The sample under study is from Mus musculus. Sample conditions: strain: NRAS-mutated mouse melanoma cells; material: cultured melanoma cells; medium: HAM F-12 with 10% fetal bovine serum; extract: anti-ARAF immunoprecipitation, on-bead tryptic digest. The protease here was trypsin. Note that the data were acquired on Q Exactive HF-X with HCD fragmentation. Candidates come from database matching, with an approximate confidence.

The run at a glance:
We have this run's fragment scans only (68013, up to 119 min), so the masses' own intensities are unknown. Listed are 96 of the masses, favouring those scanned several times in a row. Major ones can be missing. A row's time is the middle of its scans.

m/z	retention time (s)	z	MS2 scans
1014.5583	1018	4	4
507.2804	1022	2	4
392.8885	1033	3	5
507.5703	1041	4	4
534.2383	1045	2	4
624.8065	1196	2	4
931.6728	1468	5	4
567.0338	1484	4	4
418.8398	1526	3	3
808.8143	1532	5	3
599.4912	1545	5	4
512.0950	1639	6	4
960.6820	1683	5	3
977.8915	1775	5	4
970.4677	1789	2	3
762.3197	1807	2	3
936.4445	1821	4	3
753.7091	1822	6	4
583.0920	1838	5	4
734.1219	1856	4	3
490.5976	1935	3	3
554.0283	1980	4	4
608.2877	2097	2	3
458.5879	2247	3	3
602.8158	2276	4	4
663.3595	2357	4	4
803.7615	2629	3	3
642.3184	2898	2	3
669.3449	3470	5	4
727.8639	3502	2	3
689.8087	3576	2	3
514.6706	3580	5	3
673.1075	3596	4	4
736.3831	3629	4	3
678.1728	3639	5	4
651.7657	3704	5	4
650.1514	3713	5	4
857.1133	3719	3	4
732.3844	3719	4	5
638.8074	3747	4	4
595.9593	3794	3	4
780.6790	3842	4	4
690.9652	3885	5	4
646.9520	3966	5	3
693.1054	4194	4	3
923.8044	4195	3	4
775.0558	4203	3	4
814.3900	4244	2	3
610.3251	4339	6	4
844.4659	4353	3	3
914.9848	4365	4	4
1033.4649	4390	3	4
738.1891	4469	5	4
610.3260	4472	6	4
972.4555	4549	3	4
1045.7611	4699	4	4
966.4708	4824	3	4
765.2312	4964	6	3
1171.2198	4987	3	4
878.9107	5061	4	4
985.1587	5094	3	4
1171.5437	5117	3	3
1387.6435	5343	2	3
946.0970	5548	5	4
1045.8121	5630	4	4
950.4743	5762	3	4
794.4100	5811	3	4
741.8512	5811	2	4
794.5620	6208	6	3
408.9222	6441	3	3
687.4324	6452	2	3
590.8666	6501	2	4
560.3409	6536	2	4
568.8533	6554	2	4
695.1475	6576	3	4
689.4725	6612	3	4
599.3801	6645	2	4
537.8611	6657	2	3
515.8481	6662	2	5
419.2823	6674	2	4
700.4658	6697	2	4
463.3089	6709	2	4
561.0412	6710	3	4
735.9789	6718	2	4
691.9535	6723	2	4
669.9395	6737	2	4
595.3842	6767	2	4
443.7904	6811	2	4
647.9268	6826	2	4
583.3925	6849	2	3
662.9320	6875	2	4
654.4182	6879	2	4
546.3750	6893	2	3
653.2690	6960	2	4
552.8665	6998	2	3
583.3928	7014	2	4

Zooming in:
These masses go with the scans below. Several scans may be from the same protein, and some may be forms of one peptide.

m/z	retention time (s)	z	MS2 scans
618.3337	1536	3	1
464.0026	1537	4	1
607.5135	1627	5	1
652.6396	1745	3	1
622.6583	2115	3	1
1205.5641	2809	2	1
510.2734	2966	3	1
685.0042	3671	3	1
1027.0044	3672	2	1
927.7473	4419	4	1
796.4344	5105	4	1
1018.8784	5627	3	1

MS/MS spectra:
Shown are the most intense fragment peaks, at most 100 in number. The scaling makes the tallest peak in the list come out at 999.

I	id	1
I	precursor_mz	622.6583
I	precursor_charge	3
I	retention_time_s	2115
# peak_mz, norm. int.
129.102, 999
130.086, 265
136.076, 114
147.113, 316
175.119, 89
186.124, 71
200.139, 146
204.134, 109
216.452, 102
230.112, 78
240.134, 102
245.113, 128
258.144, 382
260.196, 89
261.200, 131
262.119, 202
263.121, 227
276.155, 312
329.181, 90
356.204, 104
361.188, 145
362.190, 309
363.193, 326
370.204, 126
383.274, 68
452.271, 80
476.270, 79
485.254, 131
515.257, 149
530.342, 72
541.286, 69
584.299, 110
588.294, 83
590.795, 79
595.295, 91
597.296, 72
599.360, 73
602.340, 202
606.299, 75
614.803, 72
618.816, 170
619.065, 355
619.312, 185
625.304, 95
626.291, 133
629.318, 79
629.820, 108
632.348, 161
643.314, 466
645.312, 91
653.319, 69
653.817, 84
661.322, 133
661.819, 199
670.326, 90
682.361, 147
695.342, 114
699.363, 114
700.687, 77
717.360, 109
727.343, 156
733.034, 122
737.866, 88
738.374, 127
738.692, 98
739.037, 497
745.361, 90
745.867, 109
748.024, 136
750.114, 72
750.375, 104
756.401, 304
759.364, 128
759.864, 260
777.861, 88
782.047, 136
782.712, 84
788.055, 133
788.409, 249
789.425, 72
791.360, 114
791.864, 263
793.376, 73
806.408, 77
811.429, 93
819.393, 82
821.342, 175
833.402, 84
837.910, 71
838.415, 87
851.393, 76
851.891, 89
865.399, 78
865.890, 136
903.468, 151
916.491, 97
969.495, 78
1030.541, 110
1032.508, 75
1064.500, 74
Matches:
1. SSAKEPVHNQGVWASLR (0.90)
From: Myotubularin-related protein 13 (Sbf2, E9PXF8)
Peaks accounted for: 175.119 (y1), 584.299 (y10^2+), 632.348 (y5), 682.361 (y12^2+), 699.363 (b7), 737.866 (b14-NH3^2+), 738.374 (y13-NH3^2+), 819.393 (b8-NH3), 837.910 (b16-NH3^2+), 838.415 (b16-NH3^2+ 13C), 916.491 (y8), 1030.541 (y9)

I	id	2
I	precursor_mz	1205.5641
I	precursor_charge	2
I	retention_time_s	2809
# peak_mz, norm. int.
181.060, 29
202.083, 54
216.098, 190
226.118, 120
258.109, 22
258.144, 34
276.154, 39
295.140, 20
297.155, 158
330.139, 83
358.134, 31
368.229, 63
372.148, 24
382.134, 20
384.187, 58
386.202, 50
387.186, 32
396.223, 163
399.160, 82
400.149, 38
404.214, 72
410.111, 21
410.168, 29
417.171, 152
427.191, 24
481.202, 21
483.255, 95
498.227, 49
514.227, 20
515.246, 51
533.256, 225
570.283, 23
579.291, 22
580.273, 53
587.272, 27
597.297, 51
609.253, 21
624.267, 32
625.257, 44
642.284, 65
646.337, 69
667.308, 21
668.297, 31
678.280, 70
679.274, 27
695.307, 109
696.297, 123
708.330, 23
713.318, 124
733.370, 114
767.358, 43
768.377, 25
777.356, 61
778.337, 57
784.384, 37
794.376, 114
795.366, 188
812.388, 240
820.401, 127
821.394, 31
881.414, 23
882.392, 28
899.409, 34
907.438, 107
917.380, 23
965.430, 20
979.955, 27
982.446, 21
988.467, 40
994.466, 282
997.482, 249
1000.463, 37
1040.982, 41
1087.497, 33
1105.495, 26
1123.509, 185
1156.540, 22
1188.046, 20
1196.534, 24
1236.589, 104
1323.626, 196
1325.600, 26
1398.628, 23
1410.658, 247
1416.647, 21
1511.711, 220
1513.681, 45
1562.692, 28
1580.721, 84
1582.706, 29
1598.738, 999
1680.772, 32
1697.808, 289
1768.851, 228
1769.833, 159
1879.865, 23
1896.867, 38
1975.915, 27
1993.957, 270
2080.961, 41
Matches:
1. SQNSPQAVSTSSLESSSSIEQEK (0.99)
From: Myotubularin-related protein 13 (Sbf2, E9PXF8)
Peaks accounted for: 202.083 (internal NS), 216.098 (b2), 226.118 (internal PQ), 258.109 (internal EQ), 258.144 (y2-H2O), 276.154 (y2), 297.155 (internal PQA), 330.139 (b3), 384.187 (internal SPQA), 386.202 (y3-H2O), 387.186 (y3-NH3), 396.223 (internal PQAV), 399.160 (b4-H2O), 400.149 (b4-NH3), 404.214 (y3), 417.171 (b4), 427.191 (internal QNSP), 483.255 (internal PQAVS), 514.227 (b5), 515.246 (y4-H2O), 533.256 (y4), 624.267 (b6-H2O), 625.257 (b6-NH3), 642.284 (b6), 646.337 (y5), 695.307 (b7-H2O), 696.297 (b7-NH3), 713.318 (b7), 733.370 (y6), 794.376 (b8-H2O), 795.366 (b8-NH3), 812.388 (b8), 820.401 (y7), 881.414 (b9-H2O), 882.392 (b9-NH3), 899.409 (b9), 907.438 (y8), 982.446 (b10-H2O), 988.467 (y19-H2O^2+), 994.466 (y9), 997.482 (y19^2+), 1000.463 (b10), 1040.982 (y20^2+), 1087.497 (b11), 1105.495 (y10-H2O), 1123.509 (y10), 1236.589 (y11), 1323.626 (y12), 1398.628 (b14-H2O), 1410.658 (y13), 1416.647 (b14), 1511.711 (y14), 1580.721 (y15-H2O), 1598.738 (y15), 1680.772 (y16-NH3), 1697.808 (y16), 1768.851 (y17), 1879.865 (y18-NH3), 1975.915 (y19-H2O), 1993.957 (y19), 2080.961 (y20)

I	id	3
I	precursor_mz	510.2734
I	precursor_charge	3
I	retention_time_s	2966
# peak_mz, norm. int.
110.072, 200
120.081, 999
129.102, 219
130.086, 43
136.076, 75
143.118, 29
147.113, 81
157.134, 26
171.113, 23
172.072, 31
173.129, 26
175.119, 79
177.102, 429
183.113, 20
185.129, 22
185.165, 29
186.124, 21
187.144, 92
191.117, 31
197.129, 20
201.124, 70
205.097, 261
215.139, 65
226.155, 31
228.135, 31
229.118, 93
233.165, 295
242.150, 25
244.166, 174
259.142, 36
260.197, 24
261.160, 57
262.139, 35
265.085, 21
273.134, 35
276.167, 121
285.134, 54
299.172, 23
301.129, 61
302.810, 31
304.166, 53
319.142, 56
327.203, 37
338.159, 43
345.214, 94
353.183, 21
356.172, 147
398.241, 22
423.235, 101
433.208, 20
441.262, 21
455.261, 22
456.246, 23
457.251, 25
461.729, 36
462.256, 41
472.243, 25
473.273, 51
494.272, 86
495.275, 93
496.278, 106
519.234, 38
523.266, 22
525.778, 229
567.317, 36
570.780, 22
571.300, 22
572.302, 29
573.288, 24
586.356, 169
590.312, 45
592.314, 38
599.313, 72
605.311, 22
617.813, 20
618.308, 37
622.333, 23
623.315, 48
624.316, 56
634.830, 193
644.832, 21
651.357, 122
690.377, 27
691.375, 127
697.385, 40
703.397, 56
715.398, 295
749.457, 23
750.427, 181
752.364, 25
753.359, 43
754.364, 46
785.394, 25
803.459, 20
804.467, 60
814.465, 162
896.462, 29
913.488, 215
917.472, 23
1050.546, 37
Matches:
1. FLAFHYVSNRFK (0.99)
From: Myotubularin-related protein 13 (Sbf2, E9PXF8)
Peaks accounted for: 110.072 (imm H), 120.081 (imm F), 129.102 (y1-H2O), 130.086 (y1-NH3), 136.076 (imm Y), 147.113 (y1), 233.165 (a2), 261.160 (b2), 356.172 (internal AFH), 457.251 (y7^2+), 519.234 (internal AFHY), 525.778 (y8^2+), 590.312 (y9-H2O^2+), 599.313 (y9^2+), 634.830 (y10^2+), 651.357 (y5), 691.375 (y11^2+), 750.427 (y6), 896.462 (y7-NH3), 913.488 (y7), 1050.546 (y8)
Probably mixed in: GFVEIQTPK, 2+, precursor 509.78. Ions: 205.097 (b2), 244.166 (y2), 304.166 (b3), 345.214 (y3), 433.208 (b4), 473.273 (y4), 586.356 (y5), 715.398 (y6), 814.465 (y7)

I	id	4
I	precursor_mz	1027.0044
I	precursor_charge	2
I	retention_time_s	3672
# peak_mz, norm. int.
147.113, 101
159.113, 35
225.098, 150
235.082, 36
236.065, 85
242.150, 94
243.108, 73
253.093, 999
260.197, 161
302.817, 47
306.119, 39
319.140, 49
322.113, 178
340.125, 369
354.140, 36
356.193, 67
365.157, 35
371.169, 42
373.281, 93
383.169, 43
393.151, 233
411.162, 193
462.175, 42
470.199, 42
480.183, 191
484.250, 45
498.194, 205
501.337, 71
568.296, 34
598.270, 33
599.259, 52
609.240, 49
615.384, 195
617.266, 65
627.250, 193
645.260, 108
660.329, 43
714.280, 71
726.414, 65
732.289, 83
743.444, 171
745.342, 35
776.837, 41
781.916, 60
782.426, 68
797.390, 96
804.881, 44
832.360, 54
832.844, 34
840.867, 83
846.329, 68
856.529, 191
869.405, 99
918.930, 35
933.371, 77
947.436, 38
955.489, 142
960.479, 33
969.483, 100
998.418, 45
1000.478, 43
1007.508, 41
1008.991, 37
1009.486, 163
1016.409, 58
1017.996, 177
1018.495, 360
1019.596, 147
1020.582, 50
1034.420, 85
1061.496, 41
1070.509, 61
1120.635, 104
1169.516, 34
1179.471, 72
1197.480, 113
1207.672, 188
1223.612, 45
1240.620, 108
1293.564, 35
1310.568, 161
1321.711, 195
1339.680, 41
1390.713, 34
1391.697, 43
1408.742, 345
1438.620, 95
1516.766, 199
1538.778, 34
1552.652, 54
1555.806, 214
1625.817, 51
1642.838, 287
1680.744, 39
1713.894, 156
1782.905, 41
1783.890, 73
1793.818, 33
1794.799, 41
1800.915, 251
Matches:
1. DHSASFSNSTYLQNQLLK (0.99)
From: Myotubularin-related protein 13 (Sbf2, E9PXF8)
Peaks accounted for: 147.113 (y1), 225.098 (a2), 235.082 (b2-H2O), 242.150 (internal LQ), 243.108 (internal QN), 253.093 (b2), 260.197 (y2), 322.113 (b3-H2O), 340.125 (b3), 356.193 (internal LQN), 371.169 (internal QNQ), 373.281 (y3), 383.169 (a4), 393.151 (b4-H2O), 411.162 (b4), 470.199 (a5), 480.183 (b5-H2O), 484.250 (internal LQNQ), 498.194 (b5), 501.337 (y4), 615.384 (y5), 617.266 (a6), 627.250 (b6-H2O), 645.260 (b6), 714.280 (b7-H2O), 726.414 (y6-NH3), 732.289 (b7), 743.444 (y6), 776.837 (b14^2+), 832.360 (b15-NH3^2+), 840.867 (b15^2+), 846.329 (b8), 856.529 (y7), 933.371 (b9), 960.479 (y17-H2O^2+), 969.483 (y17^2+), 1016.409 (b10-H2O), 1017.996 (precursor-H2O^2+), 1018.495 (precursor-NH3^2+), 1019.596 (y8), 1034.420 (b10), 1120.635 (y9), 1179.471 (b11-H2O), 1197.480 (b11), 1207.672 (y10), 1310.568 (b12), 1321.711 (y11), 1390.713 (y12-H2O), 1391.697 (y12-NH3), 1408.742 (y12), 1438.620 (b13), 1538.778 (y13-NH3), 1552.652 (b14), 1555.806 (y13), 1625.817 (y14-NH3), 1642.838 (y14), 1680.744 (b15), 1713.894 (y15), 1782.905 (y16-H2O), 1783.890 (y16-NH3), 1793.818 (b16), 1800.915 (y16)
Probably mixed in: SVSETRHPLQSEEQEVGIDPLFSYSNK, 3+, precursor 1026.17. Ions: 660.329 (b6), 797.390 (b7), 955.489 (y8), 1070.509 (y9), 1240.620 (y11), 1339.680 (y12)

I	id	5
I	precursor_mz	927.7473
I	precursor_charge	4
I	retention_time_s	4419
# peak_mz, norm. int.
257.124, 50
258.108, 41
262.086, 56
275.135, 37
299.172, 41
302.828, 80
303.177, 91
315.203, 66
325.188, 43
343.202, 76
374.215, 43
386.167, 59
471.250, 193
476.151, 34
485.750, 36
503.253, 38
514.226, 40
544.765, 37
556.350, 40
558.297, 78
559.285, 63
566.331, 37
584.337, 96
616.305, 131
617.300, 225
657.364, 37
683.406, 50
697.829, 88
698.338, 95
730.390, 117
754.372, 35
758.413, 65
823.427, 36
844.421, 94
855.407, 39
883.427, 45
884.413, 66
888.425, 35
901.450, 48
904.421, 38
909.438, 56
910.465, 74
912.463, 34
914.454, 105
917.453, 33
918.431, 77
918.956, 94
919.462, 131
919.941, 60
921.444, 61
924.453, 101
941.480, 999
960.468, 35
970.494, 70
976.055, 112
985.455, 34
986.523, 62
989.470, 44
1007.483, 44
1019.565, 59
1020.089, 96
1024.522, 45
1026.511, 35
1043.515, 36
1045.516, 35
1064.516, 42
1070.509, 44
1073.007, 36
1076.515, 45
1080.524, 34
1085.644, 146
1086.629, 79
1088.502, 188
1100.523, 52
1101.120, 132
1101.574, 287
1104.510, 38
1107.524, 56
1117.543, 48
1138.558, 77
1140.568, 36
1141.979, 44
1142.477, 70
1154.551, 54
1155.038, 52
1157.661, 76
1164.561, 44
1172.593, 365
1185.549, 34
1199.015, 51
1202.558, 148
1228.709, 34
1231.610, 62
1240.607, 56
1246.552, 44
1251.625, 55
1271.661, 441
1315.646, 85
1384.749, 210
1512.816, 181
Matches:
1. MHTRSPIFFNYLYSPVEVEALKPNVNVSSLKK (0.90)
From: Myotubularin-related protein 13 (Sbf2, E9PXF8)
Peaks accounted for: 485.750 (b8^2+), 503.253 (b12^3+), 559.285 (b9^2+), 616.305 (b10^2+), 697.829 (b11^2+), 754.372 (b12^2+), 823.427 (b7), 918.956 (b15-H2O^2+), 919.462 (b15-H2O^2+ 13C), 970.494 (b8), 976.055 (y18^2+), 1019.565 (y19^2+), 1085.644 (y10), 1100.523 (b9-NH3), 1101.120 (y20^2+), 1117.543 (b9), 1157.661 (y21^2+), 1231.610 (b10)

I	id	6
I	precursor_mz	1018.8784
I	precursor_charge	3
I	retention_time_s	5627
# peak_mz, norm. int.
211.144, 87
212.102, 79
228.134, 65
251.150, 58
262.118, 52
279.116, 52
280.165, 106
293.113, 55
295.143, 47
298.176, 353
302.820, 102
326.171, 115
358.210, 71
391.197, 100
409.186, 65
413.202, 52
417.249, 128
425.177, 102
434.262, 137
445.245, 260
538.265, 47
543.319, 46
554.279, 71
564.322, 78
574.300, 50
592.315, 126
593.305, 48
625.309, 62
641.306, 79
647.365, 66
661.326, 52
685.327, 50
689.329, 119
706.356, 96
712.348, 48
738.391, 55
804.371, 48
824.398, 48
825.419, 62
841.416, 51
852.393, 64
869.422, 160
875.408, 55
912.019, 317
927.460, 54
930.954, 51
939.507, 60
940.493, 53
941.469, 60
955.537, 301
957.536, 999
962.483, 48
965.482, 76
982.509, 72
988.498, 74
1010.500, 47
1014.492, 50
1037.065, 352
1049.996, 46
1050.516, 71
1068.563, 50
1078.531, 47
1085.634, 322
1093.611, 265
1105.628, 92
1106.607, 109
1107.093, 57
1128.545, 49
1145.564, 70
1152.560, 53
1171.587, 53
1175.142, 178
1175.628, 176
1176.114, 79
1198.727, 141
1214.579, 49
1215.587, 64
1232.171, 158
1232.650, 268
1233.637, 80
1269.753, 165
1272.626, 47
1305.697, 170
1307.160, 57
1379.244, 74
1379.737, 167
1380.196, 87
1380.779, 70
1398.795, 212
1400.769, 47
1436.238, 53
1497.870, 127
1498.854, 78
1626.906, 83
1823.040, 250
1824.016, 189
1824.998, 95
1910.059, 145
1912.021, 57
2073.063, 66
Matches:
1. SPIFFNYLYSPVEVEALKPNVNVSSLK (0.99)
From: Myotubularin-related protein 13 (Sbf2, E9PXF8)
Peaks accounted for: 211.144 (internal PI), 212.102 (internal PN), 262.118 (internal FN), 280.165 (b3-H2O), 295.143 (internal FF), 298.176 (b3), 326.171 (internal PVE), 391.197 (internal NYL), 409.186 (internal FFN), 413.202 (internal SPVE), 417.249 (a4), 434.262 (y4), 445.245 (b4), 538.265 (internal FNYL), 543.319 (y10^2+), 554.279 (internal PVEVE), 564.322 (a5), 574.300 (b5-H2O), 592.315 (b5), 647.365 (y6), 689.329 (b6-NH3), 706.356 (b6), 852.393 (b7-NH3), 869.422 (b7), 912.019 (y17^2+), 955.537 (y18^2+), 957.536 (y9), 965.482 (b8-NH3), 982.509 (b8), 1037.065 (y19^2+), 1085.634 (y10), 1093.611 (y20^2+), 1128.545 (b9-NH3), 1145.564 (b9), 1175.142 (y21^2+), 1198.727 (y11), 1214.579 (b10-H2O), 1215.587 (b10-NH3), 1232.171 (y22^2+), 1269.753 (y12), 1305.697 (y23^2+), 1379.244 (y24^2+), 1379.737 (y24^2+ 13C), 1380.779 (y13-H2O), 1398.795 (y13), 1497.870 (y14), 1626.906 (y15), 1823.040 (y17), 1910.059 (y18)

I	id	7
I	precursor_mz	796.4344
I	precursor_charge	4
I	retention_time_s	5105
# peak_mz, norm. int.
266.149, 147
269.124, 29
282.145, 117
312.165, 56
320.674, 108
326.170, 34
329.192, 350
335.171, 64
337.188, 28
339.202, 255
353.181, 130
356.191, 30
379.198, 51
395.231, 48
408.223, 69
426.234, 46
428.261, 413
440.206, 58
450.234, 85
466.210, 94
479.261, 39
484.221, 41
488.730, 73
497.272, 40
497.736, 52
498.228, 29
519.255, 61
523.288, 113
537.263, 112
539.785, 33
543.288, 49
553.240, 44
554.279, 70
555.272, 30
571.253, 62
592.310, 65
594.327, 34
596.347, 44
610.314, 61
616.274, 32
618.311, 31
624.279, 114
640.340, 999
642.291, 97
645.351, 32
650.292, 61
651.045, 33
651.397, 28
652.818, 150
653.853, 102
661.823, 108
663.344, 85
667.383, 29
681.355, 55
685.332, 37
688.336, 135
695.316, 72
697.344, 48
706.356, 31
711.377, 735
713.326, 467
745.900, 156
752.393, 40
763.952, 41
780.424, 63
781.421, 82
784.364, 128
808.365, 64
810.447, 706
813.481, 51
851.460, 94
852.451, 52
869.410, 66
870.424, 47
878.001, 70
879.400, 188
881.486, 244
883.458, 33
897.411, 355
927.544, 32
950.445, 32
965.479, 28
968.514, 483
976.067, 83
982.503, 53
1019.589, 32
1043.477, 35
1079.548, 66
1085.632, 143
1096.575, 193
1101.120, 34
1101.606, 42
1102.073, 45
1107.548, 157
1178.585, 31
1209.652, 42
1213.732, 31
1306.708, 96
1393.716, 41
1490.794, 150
Relative to scan 6, this peptide measures about 128.10 Da heavier. Recurring here: that scan's b5, b6, b7 and b8. Shifted by that mass, divided by the ion's charge: scan 6's y9 to 1085.632 (y10 here), y10 to 1213.732 (y11 here), y17^2+ to 976.067 (y18^2+ here), y18^2+ to 1019.589 (y19^2+ here), y19^2+ to 1101.120 (y20^2+ here).
Matches:
1. SPIFFNYLYSPVEVEALKPNVNVSSLKK (0.90)
From: Myotubularin-related protein 13 (Sbf2, E9PXF8)
Peaks accounted for: 592.310 (b5), 651.045 (y18^3+), 688.336 (b6-H2O), 706.356 (b6), 763.952 (y14^2+), 813.481 (y15^2+), 869.410 (b7), 878.001 (y16^2+), 927.544 (y17^2+), 965.479 (b8-NH3), 976.067 (y18^2+), 982.503 (b8), 1019.589 (y19^2+), 1085.632 (y10), 1101.120 (y20^2+), 1213.732 (y11), 1490.794 (y26-H2O^2+)

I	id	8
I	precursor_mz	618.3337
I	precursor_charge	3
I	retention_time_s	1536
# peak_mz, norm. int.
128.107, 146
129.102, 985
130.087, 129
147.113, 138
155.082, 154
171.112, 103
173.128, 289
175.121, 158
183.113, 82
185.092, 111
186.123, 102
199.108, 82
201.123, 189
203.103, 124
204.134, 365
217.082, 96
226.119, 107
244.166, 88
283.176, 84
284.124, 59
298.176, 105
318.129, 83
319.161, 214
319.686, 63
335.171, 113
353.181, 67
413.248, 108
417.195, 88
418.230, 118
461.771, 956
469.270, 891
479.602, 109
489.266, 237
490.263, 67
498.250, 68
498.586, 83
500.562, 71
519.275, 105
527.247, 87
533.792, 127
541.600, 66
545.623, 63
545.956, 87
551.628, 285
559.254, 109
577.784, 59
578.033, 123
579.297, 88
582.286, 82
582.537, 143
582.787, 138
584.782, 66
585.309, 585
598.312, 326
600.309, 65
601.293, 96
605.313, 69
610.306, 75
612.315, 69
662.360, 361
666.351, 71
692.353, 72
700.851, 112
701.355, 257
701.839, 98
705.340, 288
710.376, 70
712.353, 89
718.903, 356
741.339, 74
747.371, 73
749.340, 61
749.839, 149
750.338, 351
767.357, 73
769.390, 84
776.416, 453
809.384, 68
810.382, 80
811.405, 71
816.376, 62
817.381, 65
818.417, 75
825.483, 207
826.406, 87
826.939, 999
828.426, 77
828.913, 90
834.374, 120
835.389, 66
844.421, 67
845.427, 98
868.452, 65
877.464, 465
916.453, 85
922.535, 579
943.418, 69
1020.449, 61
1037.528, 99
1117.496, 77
Matches:
1. VTTDLKEEPRTAHSLR (0.99)
From: Myotubularin-related protein 13 (Sbf2, E9PXF8)
Peaks accounted for: 173.128 (a2), 175.121 (y1), 183.113 (b2-H2O), 201.123 (b2), 318.129 (internal TTD), 417.195 (b4), 469.270 (y8^2+), 533.792 (y9^2+), 551.628 (y14^3+), 585.309 (b10^2+), 598.312 (y10^2+), 662.360 (y11^2+), 718.903 (y12^2+), 776.416 (y13^2+), 826.939 (y14^2+), 868.452 (y15-H2O^2+), 877.464 (y15^2+)

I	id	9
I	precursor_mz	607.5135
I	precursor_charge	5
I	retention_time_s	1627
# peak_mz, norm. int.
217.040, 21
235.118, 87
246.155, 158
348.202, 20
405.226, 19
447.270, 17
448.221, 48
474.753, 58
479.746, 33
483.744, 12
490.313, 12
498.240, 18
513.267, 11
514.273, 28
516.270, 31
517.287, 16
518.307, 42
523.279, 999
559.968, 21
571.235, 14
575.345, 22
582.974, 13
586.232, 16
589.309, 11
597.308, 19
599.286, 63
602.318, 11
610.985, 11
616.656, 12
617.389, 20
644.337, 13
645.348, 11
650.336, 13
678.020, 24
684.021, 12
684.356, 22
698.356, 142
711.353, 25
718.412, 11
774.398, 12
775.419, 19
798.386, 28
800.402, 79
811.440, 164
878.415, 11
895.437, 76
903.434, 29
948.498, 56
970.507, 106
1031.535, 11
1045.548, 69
Matches:
1. RPALHPLHRGLGEDQSTTTAPSNGVEHR (0.90)
From: Myotubularin-related protein 13 (Sbf2, E9PXF8)
Peaks accounted for: 448.221 (y8^2+), 483.744 (y9^2+), 517.287 (b14^3+), 559.968 (b15^3+), 575.345 (b5), 597.308 (y5), 711.353 (y6), 775.419 (b14^2+), 798.386 (y7), 878.415 (y8-NH3), 895.437 (y8)
Probably mixed in: GIPHLVTHDAR, 2+, precursor 608.33. Ions: 246.155 (y2), 405.226 (b4), 498.240 (y4), 518.307 (b5), 599.286 (y5), 698.356 (y6), 811.440 (y7), 948.498 (y8), 970.507 (b9), 1045.548 (y9)

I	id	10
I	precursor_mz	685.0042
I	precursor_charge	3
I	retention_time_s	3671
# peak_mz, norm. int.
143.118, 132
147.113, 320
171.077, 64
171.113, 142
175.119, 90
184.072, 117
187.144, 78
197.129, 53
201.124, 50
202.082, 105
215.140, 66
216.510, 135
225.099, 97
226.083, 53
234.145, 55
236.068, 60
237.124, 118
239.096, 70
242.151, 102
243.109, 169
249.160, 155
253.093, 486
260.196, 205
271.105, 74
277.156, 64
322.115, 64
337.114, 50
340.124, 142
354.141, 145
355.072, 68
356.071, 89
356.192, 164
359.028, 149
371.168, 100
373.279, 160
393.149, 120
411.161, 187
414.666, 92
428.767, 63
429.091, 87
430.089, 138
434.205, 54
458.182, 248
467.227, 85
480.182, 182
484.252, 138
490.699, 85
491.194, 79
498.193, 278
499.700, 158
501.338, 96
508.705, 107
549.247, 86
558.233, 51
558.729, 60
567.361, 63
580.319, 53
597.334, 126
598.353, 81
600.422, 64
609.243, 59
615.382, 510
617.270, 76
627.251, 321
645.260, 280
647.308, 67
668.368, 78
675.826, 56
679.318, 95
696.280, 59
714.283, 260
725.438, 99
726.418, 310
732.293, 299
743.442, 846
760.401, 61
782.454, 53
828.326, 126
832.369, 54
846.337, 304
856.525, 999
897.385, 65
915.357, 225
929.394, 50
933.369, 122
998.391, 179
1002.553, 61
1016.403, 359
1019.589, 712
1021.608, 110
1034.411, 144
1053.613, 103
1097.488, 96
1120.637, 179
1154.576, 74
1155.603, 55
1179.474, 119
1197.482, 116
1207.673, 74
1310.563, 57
Same neutral mass as scan 4, at another charge and at about the same time. The peaks in common include that scan's y3, y4, y5, y6, y7, y8, y9 and y10.
Matches:
1. DHSASFSNSTYLQNQLLK (0.99)
From: Myotubularin-related protein 13 (Sbf2, E9PXF8)
Peaks accounted for: 147.113 (y1), 184.072 (internal SN-H2O), 187.144 (y3^2+), 202.082 (internal SN), 225.099 (a2), 242.151 (internal LQ), 243.109 (internal QN), 249.160 (internal YL-CO), 253.093 (b2), 260.196 (y2), 277.156 (internal YL), 322.115 (b3-H2O), 340.124 (b3), 356.192 (internal LQN), 371.168 (internal QNQ), 373.279 (y3), 393.149 (b4-H2O), 411.161 (b4), 414.666 (b8-H2O^2+), 428.767 (y7^2+), 458.182 (b9-H2O^2+), 480.182 (b5-H2O), 484.252 (internal LQNQ), 498.193 (b5), 501.338 (y4), 508.705 (b10-H2O^2+), 598.353 (y5-NH3), 615.382 (y5), 617.270 (a6), 627.251 (b6-H2O), 645.260 (b6), 714.283 (b7-H2O), 726.418 (y6-NH3), 732.293 (b7), 743.442 (y6), 828.326 (b8-H2O), 846.337 (b8), 856.525 (y7), 915.357 (b9-H2O), 933.369 (b9), 1002.553 (y8-NH3), 1016.403 (b10-H2O), 1019.589 (y8), 1034.411 (b10), 1120.637 (y9), 1179.474 (b11-H2O), 1197.482 (b11), 1207.673 (y10), 1310.563 (b12)

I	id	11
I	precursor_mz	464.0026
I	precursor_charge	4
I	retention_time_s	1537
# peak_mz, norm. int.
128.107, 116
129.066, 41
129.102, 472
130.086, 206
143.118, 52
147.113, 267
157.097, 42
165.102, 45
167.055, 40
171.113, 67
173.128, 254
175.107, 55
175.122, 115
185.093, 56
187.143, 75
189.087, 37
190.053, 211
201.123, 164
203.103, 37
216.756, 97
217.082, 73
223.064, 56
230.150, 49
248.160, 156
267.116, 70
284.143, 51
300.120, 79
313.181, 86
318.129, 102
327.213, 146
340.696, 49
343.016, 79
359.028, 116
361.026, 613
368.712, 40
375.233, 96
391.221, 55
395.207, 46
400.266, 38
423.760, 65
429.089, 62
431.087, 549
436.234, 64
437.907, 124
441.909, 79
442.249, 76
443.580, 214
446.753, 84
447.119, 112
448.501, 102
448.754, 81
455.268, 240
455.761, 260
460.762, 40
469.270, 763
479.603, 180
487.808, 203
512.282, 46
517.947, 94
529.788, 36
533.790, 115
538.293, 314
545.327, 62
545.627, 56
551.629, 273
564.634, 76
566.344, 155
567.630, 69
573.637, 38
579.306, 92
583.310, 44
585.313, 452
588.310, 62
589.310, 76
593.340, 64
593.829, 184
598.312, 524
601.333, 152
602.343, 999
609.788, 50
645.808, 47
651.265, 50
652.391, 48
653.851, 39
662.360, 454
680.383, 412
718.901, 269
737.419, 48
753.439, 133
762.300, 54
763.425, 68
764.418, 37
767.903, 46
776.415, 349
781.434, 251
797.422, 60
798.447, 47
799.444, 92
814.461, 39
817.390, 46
The same neutral mass as scan 8, in a different charge state and at about the same time. Shared peaks include scan 8's b10^2+, y8^2+, y9^2+, y10^2+, y11^2+, y12^2+, y13^2+ and y14^3+.
Matches:
1. VTTDLKEEPRTAHSLR (0.99)
From: Myotubularin-related protein 13 (Sbf2, E9PXF8)
Peaks accounted for: 173.128 (a2), 201.123 (b2), 300.120 (internal TTD-H2O), 313.181 (y8^3+), 318.129 (internal TTD), 375.233 (y3), 441.909 (y11^3+), 469.270 (y8^2+), 479.603 (y12^3+), 517.947 (y13^3+), 533.790 (y9^2+), 551.629 (y14^3+), 585.313 (b10^2+), 589.310 (y10-H2O^2+), 598.312 (y10^2+), 653.851 (y11-NH3^2+), 662.360 (y11^2+), 718.901 (y12^2+), 767.903 (y13-NH3^2+), 776.415 (y13^2+)

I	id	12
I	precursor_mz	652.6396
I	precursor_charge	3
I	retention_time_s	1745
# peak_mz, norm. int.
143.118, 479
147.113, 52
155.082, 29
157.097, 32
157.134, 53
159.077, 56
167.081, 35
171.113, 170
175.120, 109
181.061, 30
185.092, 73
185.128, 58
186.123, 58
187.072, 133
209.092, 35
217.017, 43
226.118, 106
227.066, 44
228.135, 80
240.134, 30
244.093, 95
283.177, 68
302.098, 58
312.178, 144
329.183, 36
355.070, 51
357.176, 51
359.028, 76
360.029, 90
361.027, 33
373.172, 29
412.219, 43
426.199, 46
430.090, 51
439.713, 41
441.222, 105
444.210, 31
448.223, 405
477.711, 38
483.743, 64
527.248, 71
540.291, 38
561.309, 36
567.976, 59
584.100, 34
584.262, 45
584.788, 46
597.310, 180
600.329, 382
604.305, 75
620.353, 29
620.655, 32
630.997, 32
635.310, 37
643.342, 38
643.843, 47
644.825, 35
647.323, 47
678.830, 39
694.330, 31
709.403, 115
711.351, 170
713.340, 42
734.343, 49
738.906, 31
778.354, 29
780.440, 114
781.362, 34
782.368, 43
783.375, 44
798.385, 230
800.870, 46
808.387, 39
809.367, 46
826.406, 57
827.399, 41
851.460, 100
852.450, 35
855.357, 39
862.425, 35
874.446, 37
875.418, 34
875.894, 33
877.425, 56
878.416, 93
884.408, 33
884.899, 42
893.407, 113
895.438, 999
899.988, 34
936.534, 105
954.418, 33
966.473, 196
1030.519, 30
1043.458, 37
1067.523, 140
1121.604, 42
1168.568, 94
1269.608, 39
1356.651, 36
Against scan 9, this peptide measures about 1077.63 Da lighter. The peaks in common include scan 9's y5, y6, y7, y8, y8^2+ and y9^2+.
Matches:
1. GLGEDQSTTTAPSNGVEHR (0.99)
From: Myotubularin-related protein 13 (Sbf2, E9PXF8)
Peaks accounted for: 143.118 (a2), 157.097 (internal GV), 159.077 (internal GE-CO), 167.081 (internal PS-H2O), 171.113 (b2), 175.120 (y1), 185.092 (internal PS), 187.072 (internal GE), 228.135 (b3), 244.093 (internal DQ), 302.098 (internal GED), 312.178 (y2), 329.183 (a4), 357.176 (b4), 439.713 (y8-NH3^2+), 441.222 (y3), 448.223 (y8^2+), 483.743 (y9^2+), 540.291 (y4), 584.788 (y11^2+), 597.310 (y5), 635.310 (y12^2+), 678.830 (y13^2+), 694.330 (y6-NH3), 711.351 (y6), 734.343 (y14-NH3^2+), 781.362 (y7-NH3), 798.385 (y7), 877.425 (y8-H2O), 878.416 (y8-NH3), 884.408 (y17-H2O^2+), 884.899 (y17-NH3^2+), 893.407 (y17^2+), 895.438 (y8), 966.473 (y9), 1043.458 (b11-H2O), 1067.523 (y10), 1168.568 (y11), 1269.608 (y12), 1356.651 (y13)

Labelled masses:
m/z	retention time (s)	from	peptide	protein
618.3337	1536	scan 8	VTTDLKEEPRTAHSLR	Sbf2
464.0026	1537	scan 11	VTTDLKEEPRTAHSLR	Sbf2
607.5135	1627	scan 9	RPALHPLHRGLGEDQSTTTAPSNGVEHR	Sbf2
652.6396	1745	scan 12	GLGEDQSTTTAPSNGVEHR	Sbf2
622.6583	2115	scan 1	SSAKEPVHNQGVWASLR	Sbf2
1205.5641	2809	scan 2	SQNSPQAVSTSSLESSSSIEQEK	Sbf2
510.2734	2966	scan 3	FLAFHYVSNRFK	Sbf2
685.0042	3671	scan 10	DHSASFSNSTYLQNQLLK	Sbf2
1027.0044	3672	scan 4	DHSASFSNSTYLQNQLLK	Sbf2
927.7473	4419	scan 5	MHTRSPIFFNYLYSPVEVEALKPNVNVSSLKK	Sbf2
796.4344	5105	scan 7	SPIFFNYLYSPVEVEALKPNVNVSSLKK	Sbf2
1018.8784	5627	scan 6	SPIFFNYLYSPVEVEALKPNVNVSSLK	Sbf2

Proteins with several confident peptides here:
- Scans 1, 2, 3, 4, 5, 6, 7, 8, 9, 10, 11 and 12: 10 peptides of Myotubularin-related protein 13 (Sbf2, E9PXF8). These scans cover residues 1209-1231, 1278-1294, 1317-1334, 1522-1533, 1571-1602, 1690-1705 and 1724-1751 of its 1872 residues.